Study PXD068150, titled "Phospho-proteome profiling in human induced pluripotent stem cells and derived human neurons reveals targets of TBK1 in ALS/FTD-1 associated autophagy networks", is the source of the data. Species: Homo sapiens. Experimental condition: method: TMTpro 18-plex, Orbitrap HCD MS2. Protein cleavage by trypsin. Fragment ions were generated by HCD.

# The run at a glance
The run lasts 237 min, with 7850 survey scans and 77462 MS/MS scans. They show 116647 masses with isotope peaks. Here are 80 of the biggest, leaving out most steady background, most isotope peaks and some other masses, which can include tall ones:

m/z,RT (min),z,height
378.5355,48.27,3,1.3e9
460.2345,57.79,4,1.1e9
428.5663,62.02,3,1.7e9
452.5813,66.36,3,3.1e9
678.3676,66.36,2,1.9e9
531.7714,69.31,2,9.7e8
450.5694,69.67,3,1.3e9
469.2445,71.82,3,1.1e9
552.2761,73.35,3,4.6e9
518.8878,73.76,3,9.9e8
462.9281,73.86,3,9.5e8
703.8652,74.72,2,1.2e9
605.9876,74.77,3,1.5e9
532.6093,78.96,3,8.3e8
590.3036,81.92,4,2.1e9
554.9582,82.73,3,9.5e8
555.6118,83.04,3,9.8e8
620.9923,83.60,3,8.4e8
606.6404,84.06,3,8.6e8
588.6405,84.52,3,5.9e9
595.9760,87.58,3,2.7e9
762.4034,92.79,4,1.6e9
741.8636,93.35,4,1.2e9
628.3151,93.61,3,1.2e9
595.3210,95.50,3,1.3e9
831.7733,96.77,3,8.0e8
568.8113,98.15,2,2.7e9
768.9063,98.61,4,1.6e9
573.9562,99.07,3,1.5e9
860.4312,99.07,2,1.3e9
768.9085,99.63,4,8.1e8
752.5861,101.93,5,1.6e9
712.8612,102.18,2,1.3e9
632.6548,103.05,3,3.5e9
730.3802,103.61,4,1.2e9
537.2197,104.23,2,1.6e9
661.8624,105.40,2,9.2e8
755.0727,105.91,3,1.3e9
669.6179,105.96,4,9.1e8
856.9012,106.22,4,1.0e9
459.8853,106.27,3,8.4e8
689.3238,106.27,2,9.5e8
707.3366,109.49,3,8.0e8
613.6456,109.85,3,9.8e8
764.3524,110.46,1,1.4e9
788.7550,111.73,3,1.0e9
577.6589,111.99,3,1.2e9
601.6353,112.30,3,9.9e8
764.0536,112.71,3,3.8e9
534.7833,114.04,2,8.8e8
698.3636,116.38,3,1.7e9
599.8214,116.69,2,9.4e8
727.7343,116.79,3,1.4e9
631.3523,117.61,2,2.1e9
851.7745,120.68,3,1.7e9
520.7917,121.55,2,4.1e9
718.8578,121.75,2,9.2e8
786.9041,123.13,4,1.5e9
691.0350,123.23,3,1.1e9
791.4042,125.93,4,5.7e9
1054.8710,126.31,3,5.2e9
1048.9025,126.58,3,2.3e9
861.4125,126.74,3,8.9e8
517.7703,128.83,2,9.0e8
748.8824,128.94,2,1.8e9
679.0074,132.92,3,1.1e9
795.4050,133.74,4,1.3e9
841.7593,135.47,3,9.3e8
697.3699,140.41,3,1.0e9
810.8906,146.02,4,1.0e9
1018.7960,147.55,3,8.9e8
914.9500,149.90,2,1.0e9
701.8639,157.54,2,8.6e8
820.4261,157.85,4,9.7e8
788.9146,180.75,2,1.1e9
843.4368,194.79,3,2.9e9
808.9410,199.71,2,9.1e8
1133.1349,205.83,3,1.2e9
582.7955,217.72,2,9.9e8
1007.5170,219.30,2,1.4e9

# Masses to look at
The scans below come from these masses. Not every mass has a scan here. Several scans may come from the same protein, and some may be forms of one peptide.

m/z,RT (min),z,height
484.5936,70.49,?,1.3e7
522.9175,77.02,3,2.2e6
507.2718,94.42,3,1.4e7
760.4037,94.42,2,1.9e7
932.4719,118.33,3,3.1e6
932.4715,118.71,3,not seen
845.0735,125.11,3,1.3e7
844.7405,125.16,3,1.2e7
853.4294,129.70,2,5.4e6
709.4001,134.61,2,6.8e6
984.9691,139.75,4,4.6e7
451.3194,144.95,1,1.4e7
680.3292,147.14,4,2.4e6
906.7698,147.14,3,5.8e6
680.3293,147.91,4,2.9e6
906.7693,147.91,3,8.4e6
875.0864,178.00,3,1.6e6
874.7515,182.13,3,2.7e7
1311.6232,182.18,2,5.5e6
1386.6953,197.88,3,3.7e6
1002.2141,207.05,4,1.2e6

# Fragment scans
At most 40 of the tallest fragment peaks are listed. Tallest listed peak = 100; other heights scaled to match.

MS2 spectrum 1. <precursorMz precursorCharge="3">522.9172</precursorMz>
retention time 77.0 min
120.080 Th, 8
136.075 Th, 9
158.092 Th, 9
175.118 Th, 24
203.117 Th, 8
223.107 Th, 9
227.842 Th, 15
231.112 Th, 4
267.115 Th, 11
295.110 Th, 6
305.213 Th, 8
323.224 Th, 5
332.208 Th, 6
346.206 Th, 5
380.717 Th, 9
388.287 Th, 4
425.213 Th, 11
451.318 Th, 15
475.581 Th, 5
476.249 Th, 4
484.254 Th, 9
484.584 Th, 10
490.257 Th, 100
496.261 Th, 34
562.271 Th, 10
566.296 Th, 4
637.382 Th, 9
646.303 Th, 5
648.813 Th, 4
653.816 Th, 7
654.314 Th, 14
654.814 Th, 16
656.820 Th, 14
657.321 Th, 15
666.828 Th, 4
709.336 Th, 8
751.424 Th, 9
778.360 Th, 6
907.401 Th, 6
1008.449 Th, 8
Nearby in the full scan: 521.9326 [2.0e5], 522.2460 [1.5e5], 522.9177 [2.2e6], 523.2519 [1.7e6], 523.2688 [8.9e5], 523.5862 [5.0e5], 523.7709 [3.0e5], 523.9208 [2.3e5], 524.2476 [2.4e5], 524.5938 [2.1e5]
Fragment matches:
175.118	y1 +R
425.213	y3 +SY
562.271	y4 +H
709.336	y5 +F
346.206	b3++ +[TMTpro]-RTE
158.092	y1-NH3
778.360	y6-H3PO4
907.401	y7-H3PO4
1008.449	y8-H3PO4
380.717	b4-H3PO4++
566.296	b7-H3PO4++
490.257	p-H3PO4+++
120.080	F immonium
136.075	Y immonium
305.213	cleaved tag
Matches:
1. [TMTpro]-RTES[Phospho]FHSYR [99%]

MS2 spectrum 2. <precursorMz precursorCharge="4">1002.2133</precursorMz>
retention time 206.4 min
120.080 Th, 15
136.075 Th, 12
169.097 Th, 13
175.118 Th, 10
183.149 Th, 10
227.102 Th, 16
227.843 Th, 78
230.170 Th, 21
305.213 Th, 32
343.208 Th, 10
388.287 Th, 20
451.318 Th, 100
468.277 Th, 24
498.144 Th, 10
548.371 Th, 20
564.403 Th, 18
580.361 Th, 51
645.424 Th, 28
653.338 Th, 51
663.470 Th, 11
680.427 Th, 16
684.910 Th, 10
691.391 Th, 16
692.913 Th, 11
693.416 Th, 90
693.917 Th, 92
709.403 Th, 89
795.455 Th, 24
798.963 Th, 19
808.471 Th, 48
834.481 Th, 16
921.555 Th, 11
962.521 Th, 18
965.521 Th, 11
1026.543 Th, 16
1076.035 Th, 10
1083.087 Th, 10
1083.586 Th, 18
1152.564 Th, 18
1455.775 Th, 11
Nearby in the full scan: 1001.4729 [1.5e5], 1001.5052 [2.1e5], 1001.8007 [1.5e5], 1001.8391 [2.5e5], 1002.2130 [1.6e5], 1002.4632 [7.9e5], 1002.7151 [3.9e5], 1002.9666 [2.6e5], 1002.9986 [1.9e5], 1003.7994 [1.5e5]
Fragment matches:
451.318	y1 +K[TMTpro]
580.361	y2 +E
709.403	y3 +E
808.471	y4 +V
921.555	y5 +L
468.277	b1 +[TMTpro]-Y
680.427	b3 +LV
795.455	b4 +D
693.416	b7++ +GTK[TMTpro]
798.963	b9++ +PN
834.481	b10++ +A
691.391	y3-H2O
1026.543	b14-H3PO4++
1083.087	b15-H3PO4++
136.075	Y immonium
305.213	cleaved tag
693.917	b7++ M+1
1083.586	b15-H3PO4++ M+1
Matches:
1. [TMTpro]-YLVDGTK[TMTpro]PNAGS[Phospho]EEIS[Phospho]S[Phospho]EDDELVEEK[TMTpro] [90%]

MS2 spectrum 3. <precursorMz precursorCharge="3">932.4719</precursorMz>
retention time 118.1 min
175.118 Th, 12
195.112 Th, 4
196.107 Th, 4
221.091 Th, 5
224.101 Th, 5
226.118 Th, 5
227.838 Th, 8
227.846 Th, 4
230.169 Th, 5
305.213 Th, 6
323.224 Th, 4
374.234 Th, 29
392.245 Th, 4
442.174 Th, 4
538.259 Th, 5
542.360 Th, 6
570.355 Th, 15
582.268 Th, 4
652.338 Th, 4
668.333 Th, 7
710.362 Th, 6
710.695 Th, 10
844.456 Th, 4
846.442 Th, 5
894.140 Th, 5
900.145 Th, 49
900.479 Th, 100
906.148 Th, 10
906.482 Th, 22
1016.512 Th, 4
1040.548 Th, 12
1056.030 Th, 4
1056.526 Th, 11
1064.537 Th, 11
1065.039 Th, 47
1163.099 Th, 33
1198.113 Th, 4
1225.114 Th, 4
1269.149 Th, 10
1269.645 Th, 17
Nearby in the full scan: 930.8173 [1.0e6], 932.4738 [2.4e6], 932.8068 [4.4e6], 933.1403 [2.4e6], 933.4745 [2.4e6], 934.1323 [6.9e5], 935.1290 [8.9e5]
Fragment matches:
175.118	y1 +R
652.338	y6
846.442	y8 +PP
1040.548	y10 +PP
1064.537	y20++
668.333	b3 +[TMTpro]-S[Phospho]PV
538.259	y5-NH3
1056.030	y20-NH3++
570.355	b3-H3PO4
305.213	cleaved tag
1056.526	y20-NH3++ M+1
Matches:
1. [TMTpro]-S[Phospho]PVPPSC[Carbamidomethyl]PAPQPRPPPPPPPGER [60%]

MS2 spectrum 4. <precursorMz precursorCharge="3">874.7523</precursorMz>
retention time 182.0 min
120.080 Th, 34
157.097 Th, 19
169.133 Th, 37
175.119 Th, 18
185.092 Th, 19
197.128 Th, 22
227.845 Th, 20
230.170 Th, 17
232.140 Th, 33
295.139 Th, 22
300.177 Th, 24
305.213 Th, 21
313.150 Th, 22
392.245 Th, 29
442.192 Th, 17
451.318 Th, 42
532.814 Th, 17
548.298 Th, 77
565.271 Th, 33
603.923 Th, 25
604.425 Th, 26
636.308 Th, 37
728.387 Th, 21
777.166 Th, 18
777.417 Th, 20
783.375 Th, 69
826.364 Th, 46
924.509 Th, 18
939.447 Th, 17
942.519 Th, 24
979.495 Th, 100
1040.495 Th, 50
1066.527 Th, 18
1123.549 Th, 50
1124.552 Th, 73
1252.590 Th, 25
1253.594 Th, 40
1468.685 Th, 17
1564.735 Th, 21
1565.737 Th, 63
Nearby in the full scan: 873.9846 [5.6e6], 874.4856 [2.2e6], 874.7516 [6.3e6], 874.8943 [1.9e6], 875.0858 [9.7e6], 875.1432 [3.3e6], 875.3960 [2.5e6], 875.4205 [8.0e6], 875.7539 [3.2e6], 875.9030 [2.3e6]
Fragment matches:
175.119	y1 +R
232.140	y2 +G
565.271	y5 +GFE
636.308	y6 +A
783.375	y7 +F
979.495	y9 +PV
1066.527	y10 +S
1123.549	y11 +G
1252.590	y12 +E
1564.735	y15 +PSQ
392.245	b1 +[TMTpro]-S
548.298	b3-H3PO4
826.364	b5-H2O
939.447	b6-H2O
1040.495	b7-H2O
157.097	int(PS-CO)
169.133	int(PV-CO)
185.092	int(PS)
197.128	int(PV)
295.139	int(PSQ-H2O)
313.150	int(PSQ)
442.192	int(PSQE)
120.080	F immonium
305.213	cleaved tag
Matches:
1. [TMTpro]-SSS[Phospho]PTLTPSQEGSPVFAGFEGR [80%]
2. [TMTpro]-SS[Phospho]SPTLTPSQEGSPVFAGFEGR [20%]
The fragments leave the site open.

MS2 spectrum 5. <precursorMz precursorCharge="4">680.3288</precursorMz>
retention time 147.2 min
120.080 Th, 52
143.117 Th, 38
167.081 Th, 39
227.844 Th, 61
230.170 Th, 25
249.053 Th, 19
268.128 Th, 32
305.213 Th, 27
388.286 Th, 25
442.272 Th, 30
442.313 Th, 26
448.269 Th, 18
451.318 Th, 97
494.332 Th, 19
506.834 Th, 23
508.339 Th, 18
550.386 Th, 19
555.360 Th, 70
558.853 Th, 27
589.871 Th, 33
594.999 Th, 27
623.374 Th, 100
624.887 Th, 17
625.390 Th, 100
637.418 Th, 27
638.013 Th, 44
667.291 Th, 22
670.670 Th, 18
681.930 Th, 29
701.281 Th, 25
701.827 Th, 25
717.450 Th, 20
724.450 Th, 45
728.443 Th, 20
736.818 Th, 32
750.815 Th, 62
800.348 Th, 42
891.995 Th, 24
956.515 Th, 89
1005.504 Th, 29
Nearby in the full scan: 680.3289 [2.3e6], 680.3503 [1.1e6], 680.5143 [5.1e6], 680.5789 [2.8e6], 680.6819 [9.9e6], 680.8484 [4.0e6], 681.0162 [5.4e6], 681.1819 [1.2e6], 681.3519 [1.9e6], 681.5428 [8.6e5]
Fragment matches:
451.318	y1 +K[TMTpro]
550.386	y2 +V
637.418	y3 +S
724.450	y4 +S
701.281	b10++
750.815	b11++ +V
800.348	b12++ +V
701.827	b11-H3PO4++
120.080	F immonium
305.213	cleaved tag
Matches:
1. [TMTpro]-AGDRNS[Phospho]EDDGVVM[Oxidation]TFSSVK[TMTpro] [90%]

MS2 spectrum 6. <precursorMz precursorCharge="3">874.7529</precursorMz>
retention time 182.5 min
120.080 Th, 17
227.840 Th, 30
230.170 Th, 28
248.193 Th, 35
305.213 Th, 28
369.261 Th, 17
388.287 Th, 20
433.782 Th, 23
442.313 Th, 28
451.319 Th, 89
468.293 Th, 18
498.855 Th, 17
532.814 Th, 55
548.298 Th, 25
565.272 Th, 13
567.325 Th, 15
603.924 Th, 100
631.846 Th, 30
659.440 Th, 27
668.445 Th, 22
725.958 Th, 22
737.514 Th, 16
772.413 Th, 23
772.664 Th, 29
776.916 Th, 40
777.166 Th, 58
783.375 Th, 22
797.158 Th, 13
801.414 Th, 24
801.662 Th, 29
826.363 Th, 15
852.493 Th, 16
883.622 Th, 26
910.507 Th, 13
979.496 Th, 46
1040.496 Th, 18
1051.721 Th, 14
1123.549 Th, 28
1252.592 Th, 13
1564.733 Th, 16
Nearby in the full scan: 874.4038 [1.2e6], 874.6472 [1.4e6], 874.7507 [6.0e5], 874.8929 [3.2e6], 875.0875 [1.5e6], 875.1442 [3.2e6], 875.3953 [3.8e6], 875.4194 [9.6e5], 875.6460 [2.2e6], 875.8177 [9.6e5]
Fragment matches:
565.272	y5
783.375	y7 +FA
979.496	y9 +PV
1123.549	y11 +GS
1252.592	y12 +E
1564.733	y15 +PSQ
548.298	b3-H3PO4
826.363	b5-H2O
1040.496	b7-H2O
120.080	F immonium
305.213	cleaved tag
Matches:
1. [TMTpro]-SSS[Phospho]PTLTPSQEGSPVFAGFEGR [65%]
2. [TMTpro]-SS[Phospho]SPTLTPSQEGSPVFAGFEGR [15%]
3. [TMTpro]-S[Phospho]SSPTLTPSQEGSPVFAGFEGR [10%]
The fragments leave the site open.

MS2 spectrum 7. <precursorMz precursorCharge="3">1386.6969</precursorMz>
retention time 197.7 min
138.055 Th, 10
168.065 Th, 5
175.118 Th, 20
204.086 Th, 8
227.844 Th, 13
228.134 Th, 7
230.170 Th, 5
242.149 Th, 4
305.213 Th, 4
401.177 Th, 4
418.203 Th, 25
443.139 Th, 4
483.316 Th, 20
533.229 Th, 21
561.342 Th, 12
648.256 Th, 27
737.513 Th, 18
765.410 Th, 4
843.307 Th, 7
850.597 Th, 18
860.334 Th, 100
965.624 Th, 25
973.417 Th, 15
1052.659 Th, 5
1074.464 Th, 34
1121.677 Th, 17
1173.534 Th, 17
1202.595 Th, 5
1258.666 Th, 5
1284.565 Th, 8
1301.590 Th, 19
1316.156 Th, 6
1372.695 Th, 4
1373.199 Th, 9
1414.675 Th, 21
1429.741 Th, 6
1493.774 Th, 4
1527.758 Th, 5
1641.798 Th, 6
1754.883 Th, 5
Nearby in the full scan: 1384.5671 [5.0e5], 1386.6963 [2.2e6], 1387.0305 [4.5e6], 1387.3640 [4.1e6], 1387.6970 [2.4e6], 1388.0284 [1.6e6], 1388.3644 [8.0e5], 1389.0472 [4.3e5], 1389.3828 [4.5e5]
Fragment matches: no assignments
Matches: none found

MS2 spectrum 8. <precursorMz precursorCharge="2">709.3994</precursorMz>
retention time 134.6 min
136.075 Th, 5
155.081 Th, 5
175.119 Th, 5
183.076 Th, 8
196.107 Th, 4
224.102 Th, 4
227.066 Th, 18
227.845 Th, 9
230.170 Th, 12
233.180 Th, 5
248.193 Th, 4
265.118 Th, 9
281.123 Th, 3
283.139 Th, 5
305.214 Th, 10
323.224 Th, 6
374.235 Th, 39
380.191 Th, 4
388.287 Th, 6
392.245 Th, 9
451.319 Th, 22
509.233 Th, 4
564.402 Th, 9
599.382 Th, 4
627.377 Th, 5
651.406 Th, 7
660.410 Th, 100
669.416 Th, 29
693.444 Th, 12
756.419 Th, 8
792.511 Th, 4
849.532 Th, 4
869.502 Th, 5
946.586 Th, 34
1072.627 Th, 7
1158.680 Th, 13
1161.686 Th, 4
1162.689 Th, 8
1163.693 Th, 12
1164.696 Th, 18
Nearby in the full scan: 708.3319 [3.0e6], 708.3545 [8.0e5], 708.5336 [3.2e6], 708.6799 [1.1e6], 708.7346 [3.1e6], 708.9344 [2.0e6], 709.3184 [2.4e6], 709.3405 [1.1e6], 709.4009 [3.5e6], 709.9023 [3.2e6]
Fragment matches:
451.319	y1 +K[TMTpro]
564.402	y2 +I
693.444	y3 +E
792.511	y4 +V
849.532	y5 +G
946.586	y6 +P
627.377	b4-H3PO4
756.419	b5-H3PO4
869.502	b6-H3PO4
660.410	p-H3PO4++
155.081	int(PG)
305.214	cleaved tag
Matches:
1. [TMTpro]-S[Phospho]PGVEIK[TMTpro] [99%]

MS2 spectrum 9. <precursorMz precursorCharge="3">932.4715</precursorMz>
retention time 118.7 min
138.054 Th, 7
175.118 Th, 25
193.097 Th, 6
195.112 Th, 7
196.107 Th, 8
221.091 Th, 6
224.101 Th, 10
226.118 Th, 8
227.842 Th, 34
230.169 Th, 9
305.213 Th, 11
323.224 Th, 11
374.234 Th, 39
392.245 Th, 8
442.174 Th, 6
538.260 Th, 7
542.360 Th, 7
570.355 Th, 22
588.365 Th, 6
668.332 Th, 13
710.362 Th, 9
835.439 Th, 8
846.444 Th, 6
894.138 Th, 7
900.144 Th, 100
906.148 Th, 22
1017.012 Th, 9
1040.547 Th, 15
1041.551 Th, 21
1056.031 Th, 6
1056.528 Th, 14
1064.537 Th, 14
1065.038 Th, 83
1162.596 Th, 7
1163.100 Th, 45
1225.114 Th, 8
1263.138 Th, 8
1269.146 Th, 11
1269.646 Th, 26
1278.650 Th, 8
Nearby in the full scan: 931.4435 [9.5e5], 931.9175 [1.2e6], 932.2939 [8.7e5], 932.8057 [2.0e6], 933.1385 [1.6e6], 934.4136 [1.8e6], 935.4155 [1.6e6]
Fragment matches:
175.118	y1 +R
846.444	y8
1040.547	y10 +PP
1064.537	y20++
1162.596	y22++ +PV
668.332	b3 +[TMTpro]-S[Phospho]PV
538.260	y5-NH3
835.439	y16-NH3++
1056.031	y20-NH3++
570.355	b3-H3PO4
305.213	cleaved tag
1056.528	y20-NH3++ M+1
Matches:
1. [TMTpro]-S[Phospho]PVPPSC[Carbamidomethyl]PAPQPRPPPPPPPGER [60%]

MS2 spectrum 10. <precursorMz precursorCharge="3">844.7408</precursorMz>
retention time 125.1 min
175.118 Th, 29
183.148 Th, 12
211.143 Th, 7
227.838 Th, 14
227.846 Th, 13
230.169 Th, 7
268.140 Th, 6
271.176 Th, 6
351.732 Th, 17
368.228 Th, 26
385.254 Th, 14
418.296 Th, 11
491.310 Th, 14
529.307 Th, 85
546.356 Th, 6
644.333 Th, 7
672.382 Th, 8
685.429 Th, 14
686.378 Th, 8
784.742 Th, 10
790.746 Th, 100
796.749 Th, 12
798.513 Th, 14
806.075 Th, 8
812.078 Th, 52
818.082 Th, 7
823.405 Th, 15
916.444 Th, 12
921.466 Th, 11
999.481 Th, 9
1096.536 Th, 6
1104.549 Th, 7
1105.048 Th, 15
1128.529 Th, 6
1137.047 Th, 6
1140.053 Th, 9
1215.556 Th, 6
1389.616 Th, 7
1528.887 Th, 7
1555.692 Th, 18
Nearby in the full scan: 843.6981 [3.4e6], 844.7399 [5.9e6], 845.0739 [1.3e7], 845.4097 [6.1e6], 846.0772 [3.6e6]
Fragment matches:
175.118	y1 +R
385.254	y3 +PL
529.307	y5 +GS
644.333	y6 +D
916.444	y9 +GSQ
418.296	b1 +[TMTpro]-L
546.356	b2 +Q
351.732	b3++ +R
271.176	y2-NH3
368.228	y3-NH3
999.481	y10-CH4SO
1128.529	y11-CH4SO
1215.556	y12-CH4SO
1389.616	y14-CH4SO
685.429	b3-NH3
798.513	b4-NH3
491.310	b6-H3PO4++
686.378	b10-H3PO4++
812.078	p-H3PO4+++
823.405	p-CH4SO+++
183.148	int(LP-CO)
211.143	int(LP)
Matches:
1. [TMTpro]-LQRLPS[Phospho]SSSEM[Oxidation]GSQDGSPLR [85%]

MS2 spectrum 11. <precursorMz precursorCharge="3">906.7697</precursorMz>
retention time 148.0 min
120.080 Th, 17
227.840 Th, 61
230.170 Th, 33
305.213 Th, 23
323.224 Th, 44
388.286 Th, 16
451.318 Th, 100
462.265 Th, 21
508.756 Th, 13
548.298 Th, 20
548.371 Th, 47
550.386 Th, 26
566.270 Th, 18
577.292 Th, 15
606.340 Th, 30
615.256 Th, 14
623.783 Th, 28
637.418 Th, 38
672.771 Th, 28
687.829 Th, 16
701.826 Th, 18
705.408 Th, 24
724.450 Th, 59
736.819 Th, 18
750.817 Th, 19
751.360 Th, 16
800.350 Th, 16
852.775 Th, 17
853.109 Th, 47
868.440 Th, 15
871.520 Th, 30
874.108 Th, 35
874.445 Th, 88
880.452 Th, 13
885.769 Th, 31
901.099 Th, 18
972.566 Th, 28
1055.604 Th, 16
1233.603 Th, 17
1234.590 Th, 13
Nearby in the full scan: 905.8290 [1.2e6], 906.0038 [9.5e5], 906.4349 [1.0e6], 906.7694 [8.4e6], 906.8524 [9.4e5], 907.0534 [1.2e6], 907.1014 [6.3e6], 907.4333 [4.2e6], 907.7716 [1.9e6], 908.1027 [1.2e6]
The same neutral mass as scan 5, in a different charge state. The peaks in common include scan 5's b11++, b12++, y1, y2, y3 and y4.
Fragment matches:
451.318	y1 +K[TMTpro]
550.386	y2 +V
637.418	y3 +S
724.450	y4 +S
871.520	y5 +F
972.566	y6 +T
548.298	b3 +[TMTpro]-AGD
615.256	b8++
672.771	b9++ +D
750.817	b11++ +GV
800.350	b12++ +V
1055.604	y7-CH4SO
508.756	b7-H3PO4++
566.270	b8-H3PO4++
623.783	b9-H3PO4++
701.826	b11-H3PO4++
751.360	b12-H3PO4++
874.108	p-H3PO4+++
901.099	p-NH3+++
120.080	F immonium
305.213	cleaved tag
874.445	p-H3PO4+++ M+1
Matches:
1. [TMTpro]-AGDRNS[Phospho]EDDGVVM[Oxidation]TFSSVK[TMTpro] [99%]

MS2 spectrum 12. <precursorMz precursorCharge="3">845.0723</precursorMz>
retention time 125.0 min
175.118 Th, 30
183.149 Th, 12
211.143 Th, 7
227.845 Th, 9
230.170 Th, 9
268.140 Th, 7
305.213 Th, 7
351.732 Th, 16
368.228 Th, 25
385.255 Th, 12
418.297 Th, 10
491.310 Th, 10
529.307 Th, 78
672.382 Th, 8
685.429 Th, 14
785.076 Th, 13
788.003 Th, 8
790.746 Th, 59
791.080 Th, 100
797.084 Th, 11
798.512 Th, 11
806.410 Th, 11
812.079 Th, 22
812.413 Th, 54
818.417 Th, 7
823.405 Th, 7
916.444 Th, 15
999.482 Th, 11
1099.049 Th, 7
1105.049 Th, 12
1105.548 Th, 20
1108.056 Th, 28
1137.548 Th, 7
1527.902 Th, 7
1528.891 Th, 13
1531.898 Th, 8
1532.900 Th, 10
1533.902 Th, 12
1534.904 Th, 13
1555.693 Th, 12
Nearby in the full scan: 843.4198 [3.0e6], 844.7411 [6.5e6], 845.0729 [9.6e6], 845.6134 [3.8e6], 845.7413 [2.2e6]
Fragment matches:
175.118	y1 +R
385.255	y3 +PL
529.307	y5 +GS
916.444	y9
418.297	b1 +[TMTpro]-L
351.732	b3++ +QR
368.228	y3-NH3
999.482	y10-CH4SO
685.429	b3-NH3
798.512	b4-NH3
491.310	b6-H3PO4++
812.079	p-H3PO4+++
823.405	p-CH4SO+++
305.213	cleaved tag
812.413	p-H3PO4+++ M+1
Matches:
1. [TMTpro]-LQRLPS[Phospho]SSSEM[Oxidation]GSQDGSPLR isolated at M+1 [75%]

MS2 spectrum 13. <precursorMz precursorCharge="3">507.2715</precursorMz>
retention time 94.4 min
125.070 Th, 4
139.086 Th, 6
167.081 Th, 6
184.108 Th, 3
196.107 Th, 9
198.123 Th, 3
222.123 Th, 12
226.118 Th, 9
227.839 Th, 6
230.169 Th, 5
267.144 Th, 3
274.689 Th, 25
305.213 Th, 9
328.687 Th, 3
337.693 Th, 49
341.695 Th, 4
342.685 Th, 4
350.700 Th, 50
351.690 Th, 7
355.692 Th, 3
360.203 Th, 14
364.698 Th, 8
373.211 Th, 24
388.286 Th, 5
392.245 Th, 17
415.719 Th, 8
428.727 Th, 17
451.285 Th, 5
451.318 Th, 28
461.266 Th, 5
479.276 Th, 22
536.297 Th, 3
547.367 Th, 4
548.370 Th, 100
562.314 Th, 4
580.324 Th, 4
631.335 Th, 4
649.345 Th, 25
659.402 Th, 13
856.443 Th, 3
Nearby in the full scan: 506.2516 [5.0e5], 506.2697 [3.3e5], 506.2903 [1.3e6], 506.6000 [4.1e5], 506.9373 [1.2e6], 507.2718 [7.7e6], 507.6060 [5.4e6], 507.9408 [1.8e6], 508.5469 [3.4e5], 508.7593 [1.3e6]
Fragment matches:
451.318	y1 +K[TMTpro]
548.370	y2 +P
274.689	y2++
392.245	b1 +[TMTpro]-S
479.276	b2 +S
580.324	b3 +T
659.402	y3-NH3
461.266	b2-H2O
562.314	b3-H2O
649.345	b4-H3PO4
451.285	a2
198.123	int(PQ-CO)
226.118	int(PQ)
305.213	cleaved tag
Matches:
1. [TMTpro]-SSTS[Phospho]PQPK[TMTpro] [98%]

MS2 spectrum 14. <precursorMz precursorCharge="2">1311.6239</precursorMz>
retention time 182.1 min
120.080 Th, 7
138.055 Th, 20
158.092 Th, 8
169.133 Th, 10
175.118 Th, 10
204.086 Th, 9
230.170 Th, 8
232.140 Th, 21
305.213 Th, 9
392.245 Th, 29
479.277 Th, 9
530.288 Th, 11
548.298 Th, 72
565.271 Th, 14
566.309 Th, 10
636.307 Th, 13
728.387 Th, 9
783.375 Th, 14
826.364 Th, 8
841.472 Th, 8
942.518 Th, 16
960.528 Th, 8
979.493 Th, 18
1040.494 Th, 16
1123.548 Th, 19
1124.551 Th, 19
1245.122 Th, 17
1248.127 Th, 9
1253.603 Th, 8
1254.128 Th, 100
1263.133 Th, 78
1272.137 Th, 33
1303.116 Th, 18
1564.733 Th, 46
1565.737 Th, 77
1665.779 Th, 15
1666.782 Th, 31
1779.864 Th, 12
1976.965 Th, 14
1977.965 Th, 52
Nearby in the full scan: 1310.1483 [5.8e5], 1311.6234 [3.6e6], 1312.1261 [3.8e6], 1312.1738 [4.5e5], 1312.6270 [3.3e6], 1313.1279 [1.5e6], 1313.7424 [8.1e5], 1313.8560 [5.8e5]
Fragment matches:
175.118	y1 +R
232.140	y2 +G
565.271	y5 +GFE
636.307	y6 +A
783.375	y7 +F
979.493	y9 +PV
1123.548	y11 +GS
1564.733	y15
1665.779	y16 +T
1976.965	y19 +PTL
392.245	b1 +[TMTpro]-S
479.277	b2 +S
158.092	y1-NH3
548.298	b3-H3PO4
826.364	b5-H2O
960.528	b7-H3PO4
1040.494	b7-H2O
1303.116	p-NH3++
120.080	F immonium
305.213	cleaved tag
1124.551	y11 M+1
1565.737	y15 M+1
Matches:
1. [TMTpro]-SSS[Phospho]PTLTPSQEGSPVFAGFEGR [98%]

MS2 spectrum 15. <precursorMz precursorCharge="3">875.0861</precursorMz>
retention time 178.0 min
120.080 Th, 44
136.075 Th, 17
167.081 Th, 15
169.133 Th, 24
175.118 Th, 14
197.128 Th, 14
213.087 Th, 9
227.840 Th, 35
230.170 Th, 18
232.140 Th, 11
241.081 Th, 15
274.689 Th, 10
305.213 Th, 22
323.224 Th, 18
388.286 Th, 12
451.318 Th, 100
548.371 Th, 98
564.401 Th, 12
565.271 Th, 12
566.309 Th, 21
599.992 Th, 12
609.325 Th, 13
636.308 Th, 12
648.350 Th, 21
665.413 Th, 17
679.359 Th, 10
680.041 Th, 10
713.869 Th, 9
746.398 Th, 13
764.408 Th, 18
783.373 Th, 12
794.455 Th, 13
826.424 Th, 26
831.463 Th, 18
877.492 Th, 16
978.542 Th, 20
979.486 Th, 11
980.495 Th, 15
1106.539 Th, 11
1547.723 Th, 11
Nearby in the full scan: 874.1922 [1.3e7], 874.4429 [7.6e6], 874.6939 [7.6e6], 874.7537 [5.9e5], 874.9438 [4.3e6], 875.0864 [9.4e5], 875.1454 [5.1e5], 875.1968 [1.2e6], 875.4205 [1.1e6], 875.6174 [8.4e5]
Fragment matches:
175.118	y1 +R
232.140	y2 +G
565.271	y5 +GFE
636.308	y6 +A
783.373	y7 +F
566.309	b3 +[TMTpro]-SSS
764.408	b5 +PT
877.492	b6 +L
978.542	b7 +T
746.398	b5-H2O
120.080	F immonium
305.213	cleaved tag
Matches:
1. [TMTpro]-SSSPTLTPSQEGS[Phospho]PVFAGFEGR isolated at M+1 [65%]
2. [TMTpro]-SSSPTLTPS[Phospho]QEGSPVFAGFEGR isolated at M+1 [20%]
The fragments leave the site open.

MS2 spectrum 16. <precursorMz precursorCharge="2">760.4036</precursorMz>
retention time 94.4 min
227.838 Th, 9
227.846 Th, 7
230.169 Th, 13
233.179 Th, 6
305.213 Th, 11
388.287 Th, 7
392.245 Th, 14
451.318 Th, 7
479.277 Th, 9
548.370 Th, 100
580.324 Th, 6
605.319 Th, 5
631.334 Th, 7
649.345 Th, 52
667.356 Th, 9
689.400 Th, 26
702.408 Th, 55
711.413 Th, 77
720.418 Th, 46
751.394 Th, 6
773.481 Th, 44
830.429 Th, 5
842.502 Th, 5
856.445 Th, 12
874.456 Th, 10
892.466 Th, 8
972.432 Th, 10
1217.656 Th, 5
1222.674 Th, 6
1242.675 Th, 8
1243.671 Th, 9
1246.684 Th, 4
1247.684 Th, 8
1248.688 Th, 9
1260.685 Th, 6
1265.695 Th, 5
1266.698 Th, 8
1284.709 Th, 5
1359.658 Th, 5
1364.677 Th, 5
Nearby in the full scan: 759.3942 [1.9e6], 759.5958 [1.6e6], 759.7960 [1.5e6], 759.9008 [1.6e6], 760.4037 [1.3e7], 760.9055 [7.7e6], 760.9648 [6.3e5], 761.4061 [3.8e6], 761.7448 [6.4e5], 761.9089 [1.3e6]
Same neutral mass as scan 13, in a different charge state and at about the same time. The peaks in common include scan 13's b1, b2, b3, y1 and y2.
Fragment matches:
451.318	y1 +K[TMTpro]
548.370	y2 +P
773.481	y4 +PQ
392.245	b1 +[TMTpro]-S
479.277	b2 +S
580.324	b3 +T
972.432	b6 +S[Phospho]PQ
842.502	y5-H3PO4
649.345	b4-H3PO4
874.456	b6-H3PO4
711.413	p-H3PO4++
751.394	p-H2O++
305.213	cleaved tag
Matches:
1. [TMTpro]-SSTS[Phospho]PQPK[TMTpro] [99%]

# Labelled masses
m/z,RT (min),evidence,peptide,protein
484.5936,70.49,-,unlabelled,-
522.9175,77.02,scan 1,[TMTpro]-RTES[Phospho]FHSYR,KCTD3
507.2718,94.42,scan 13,[TMTpro]-SSTS[Phospho]PQPK[TMTpro],MSL3B
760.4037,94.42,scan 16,[TMTpro]-SSTS[Phospho]PQPK[TMTpro],MSL3B
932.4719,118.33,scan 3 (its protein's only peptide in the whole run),[TMTpro]-S[Phospho]PVPPSC[Carbamidomethyl]PAPQPRPPPPPPPGER (uncertain),"TBKBP1, if the peptide is right (rests on one peptide)"
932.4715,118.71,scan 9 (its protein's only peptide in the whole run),[TMTpro]-S[Phospho]PVPPSC[Carbamidomethyl]PAPQPRPPPPPPPGER (uncertain),"TBKBP1, if the peptide is right (rests on one peptide)"
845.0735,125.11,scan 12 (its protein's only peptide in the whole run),[TMTpro]-LQRLPS[Phospho]SSSEM[Oxidation]GSQDGSPLR isolated at M+1 (uncertain),"GGT7, if the peptide is right (rests on one peptide)"
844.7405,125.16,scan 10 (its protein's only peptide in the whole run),[TMTpro]-LQRLPS[Phospho]SSSEM[Oxidation]GSQDGSPLR,GGT7 (rests on one peptide)
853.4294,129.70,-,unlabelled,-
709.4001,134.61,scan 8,[TMTpro]-S[Phospho]PGVEIK[TMTpro],KCTD3
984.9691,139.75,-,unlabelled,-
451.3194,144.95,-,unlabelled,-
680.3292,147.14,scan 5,[TMTpro]-AGDRNS[Phospho]EDDGVVM[Oxidation]TFSSVK[TMTpro],AATF
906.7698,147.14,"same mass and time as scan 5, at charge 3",[TMTpro]-AGDRNS[Phospho]EDDGVVM[Oxidation]TFSSVK[TMTpro],AATF
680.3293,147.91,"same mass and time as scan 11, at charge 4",[TMTpro]-AGDRNS[Phospho]EDDGVVM[Oxidation]TFSSVK[TMTpro],AATF
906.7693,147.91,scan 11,[TMTpro]-AGDRNS[Phospho]EDDGVVM[Oxidation]TFSSVK[TMTpro],AATF
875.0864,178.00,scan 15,[TMTpro]-SSSPTLTPSQEGS[Phospho]PVFAGFEGR isolated at M+1 (site uncertain),MSL3B
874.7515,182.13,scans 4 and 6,[TMTpro]-SSS[Phospho]PTLTPSQEGSPVFAGFEGR (site uncertain),MSL3B
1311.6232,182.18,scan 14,[TMTpro]-SSS[Phospho]PTLTPSQEGSPVFAGFEGR,MSL3B
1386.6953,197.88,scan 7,unlabelled,-
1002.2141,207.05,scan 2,[TMTpro]-YLVDGTK[TMTpro]PNAGS[Phospho]EEIS[Phospho]S[Phospho]EDDELVEEK[TMTpro],AATF

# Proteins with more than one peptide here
- Scans 1 and 8: 2 peptides of BTB/POZ domain-containing protein KCTD3 (KCTD3, Q9Y597). These scans cover residues 661-669 and 711-717 of its 815 residues.
- Scans 2, 5 and 11: 2 peptides of Protein AATF (AATF, Q9NY61). These scans cover residues 198-216 and 305-330 of its 560 residues.
- Scans 4, 6, 13, 14, 15 and 16: 2 peptides of MSL complex subunit 3B (MSL3B, P0C860). These scans cover residues 198-205 and 232-253 of its 356 residues.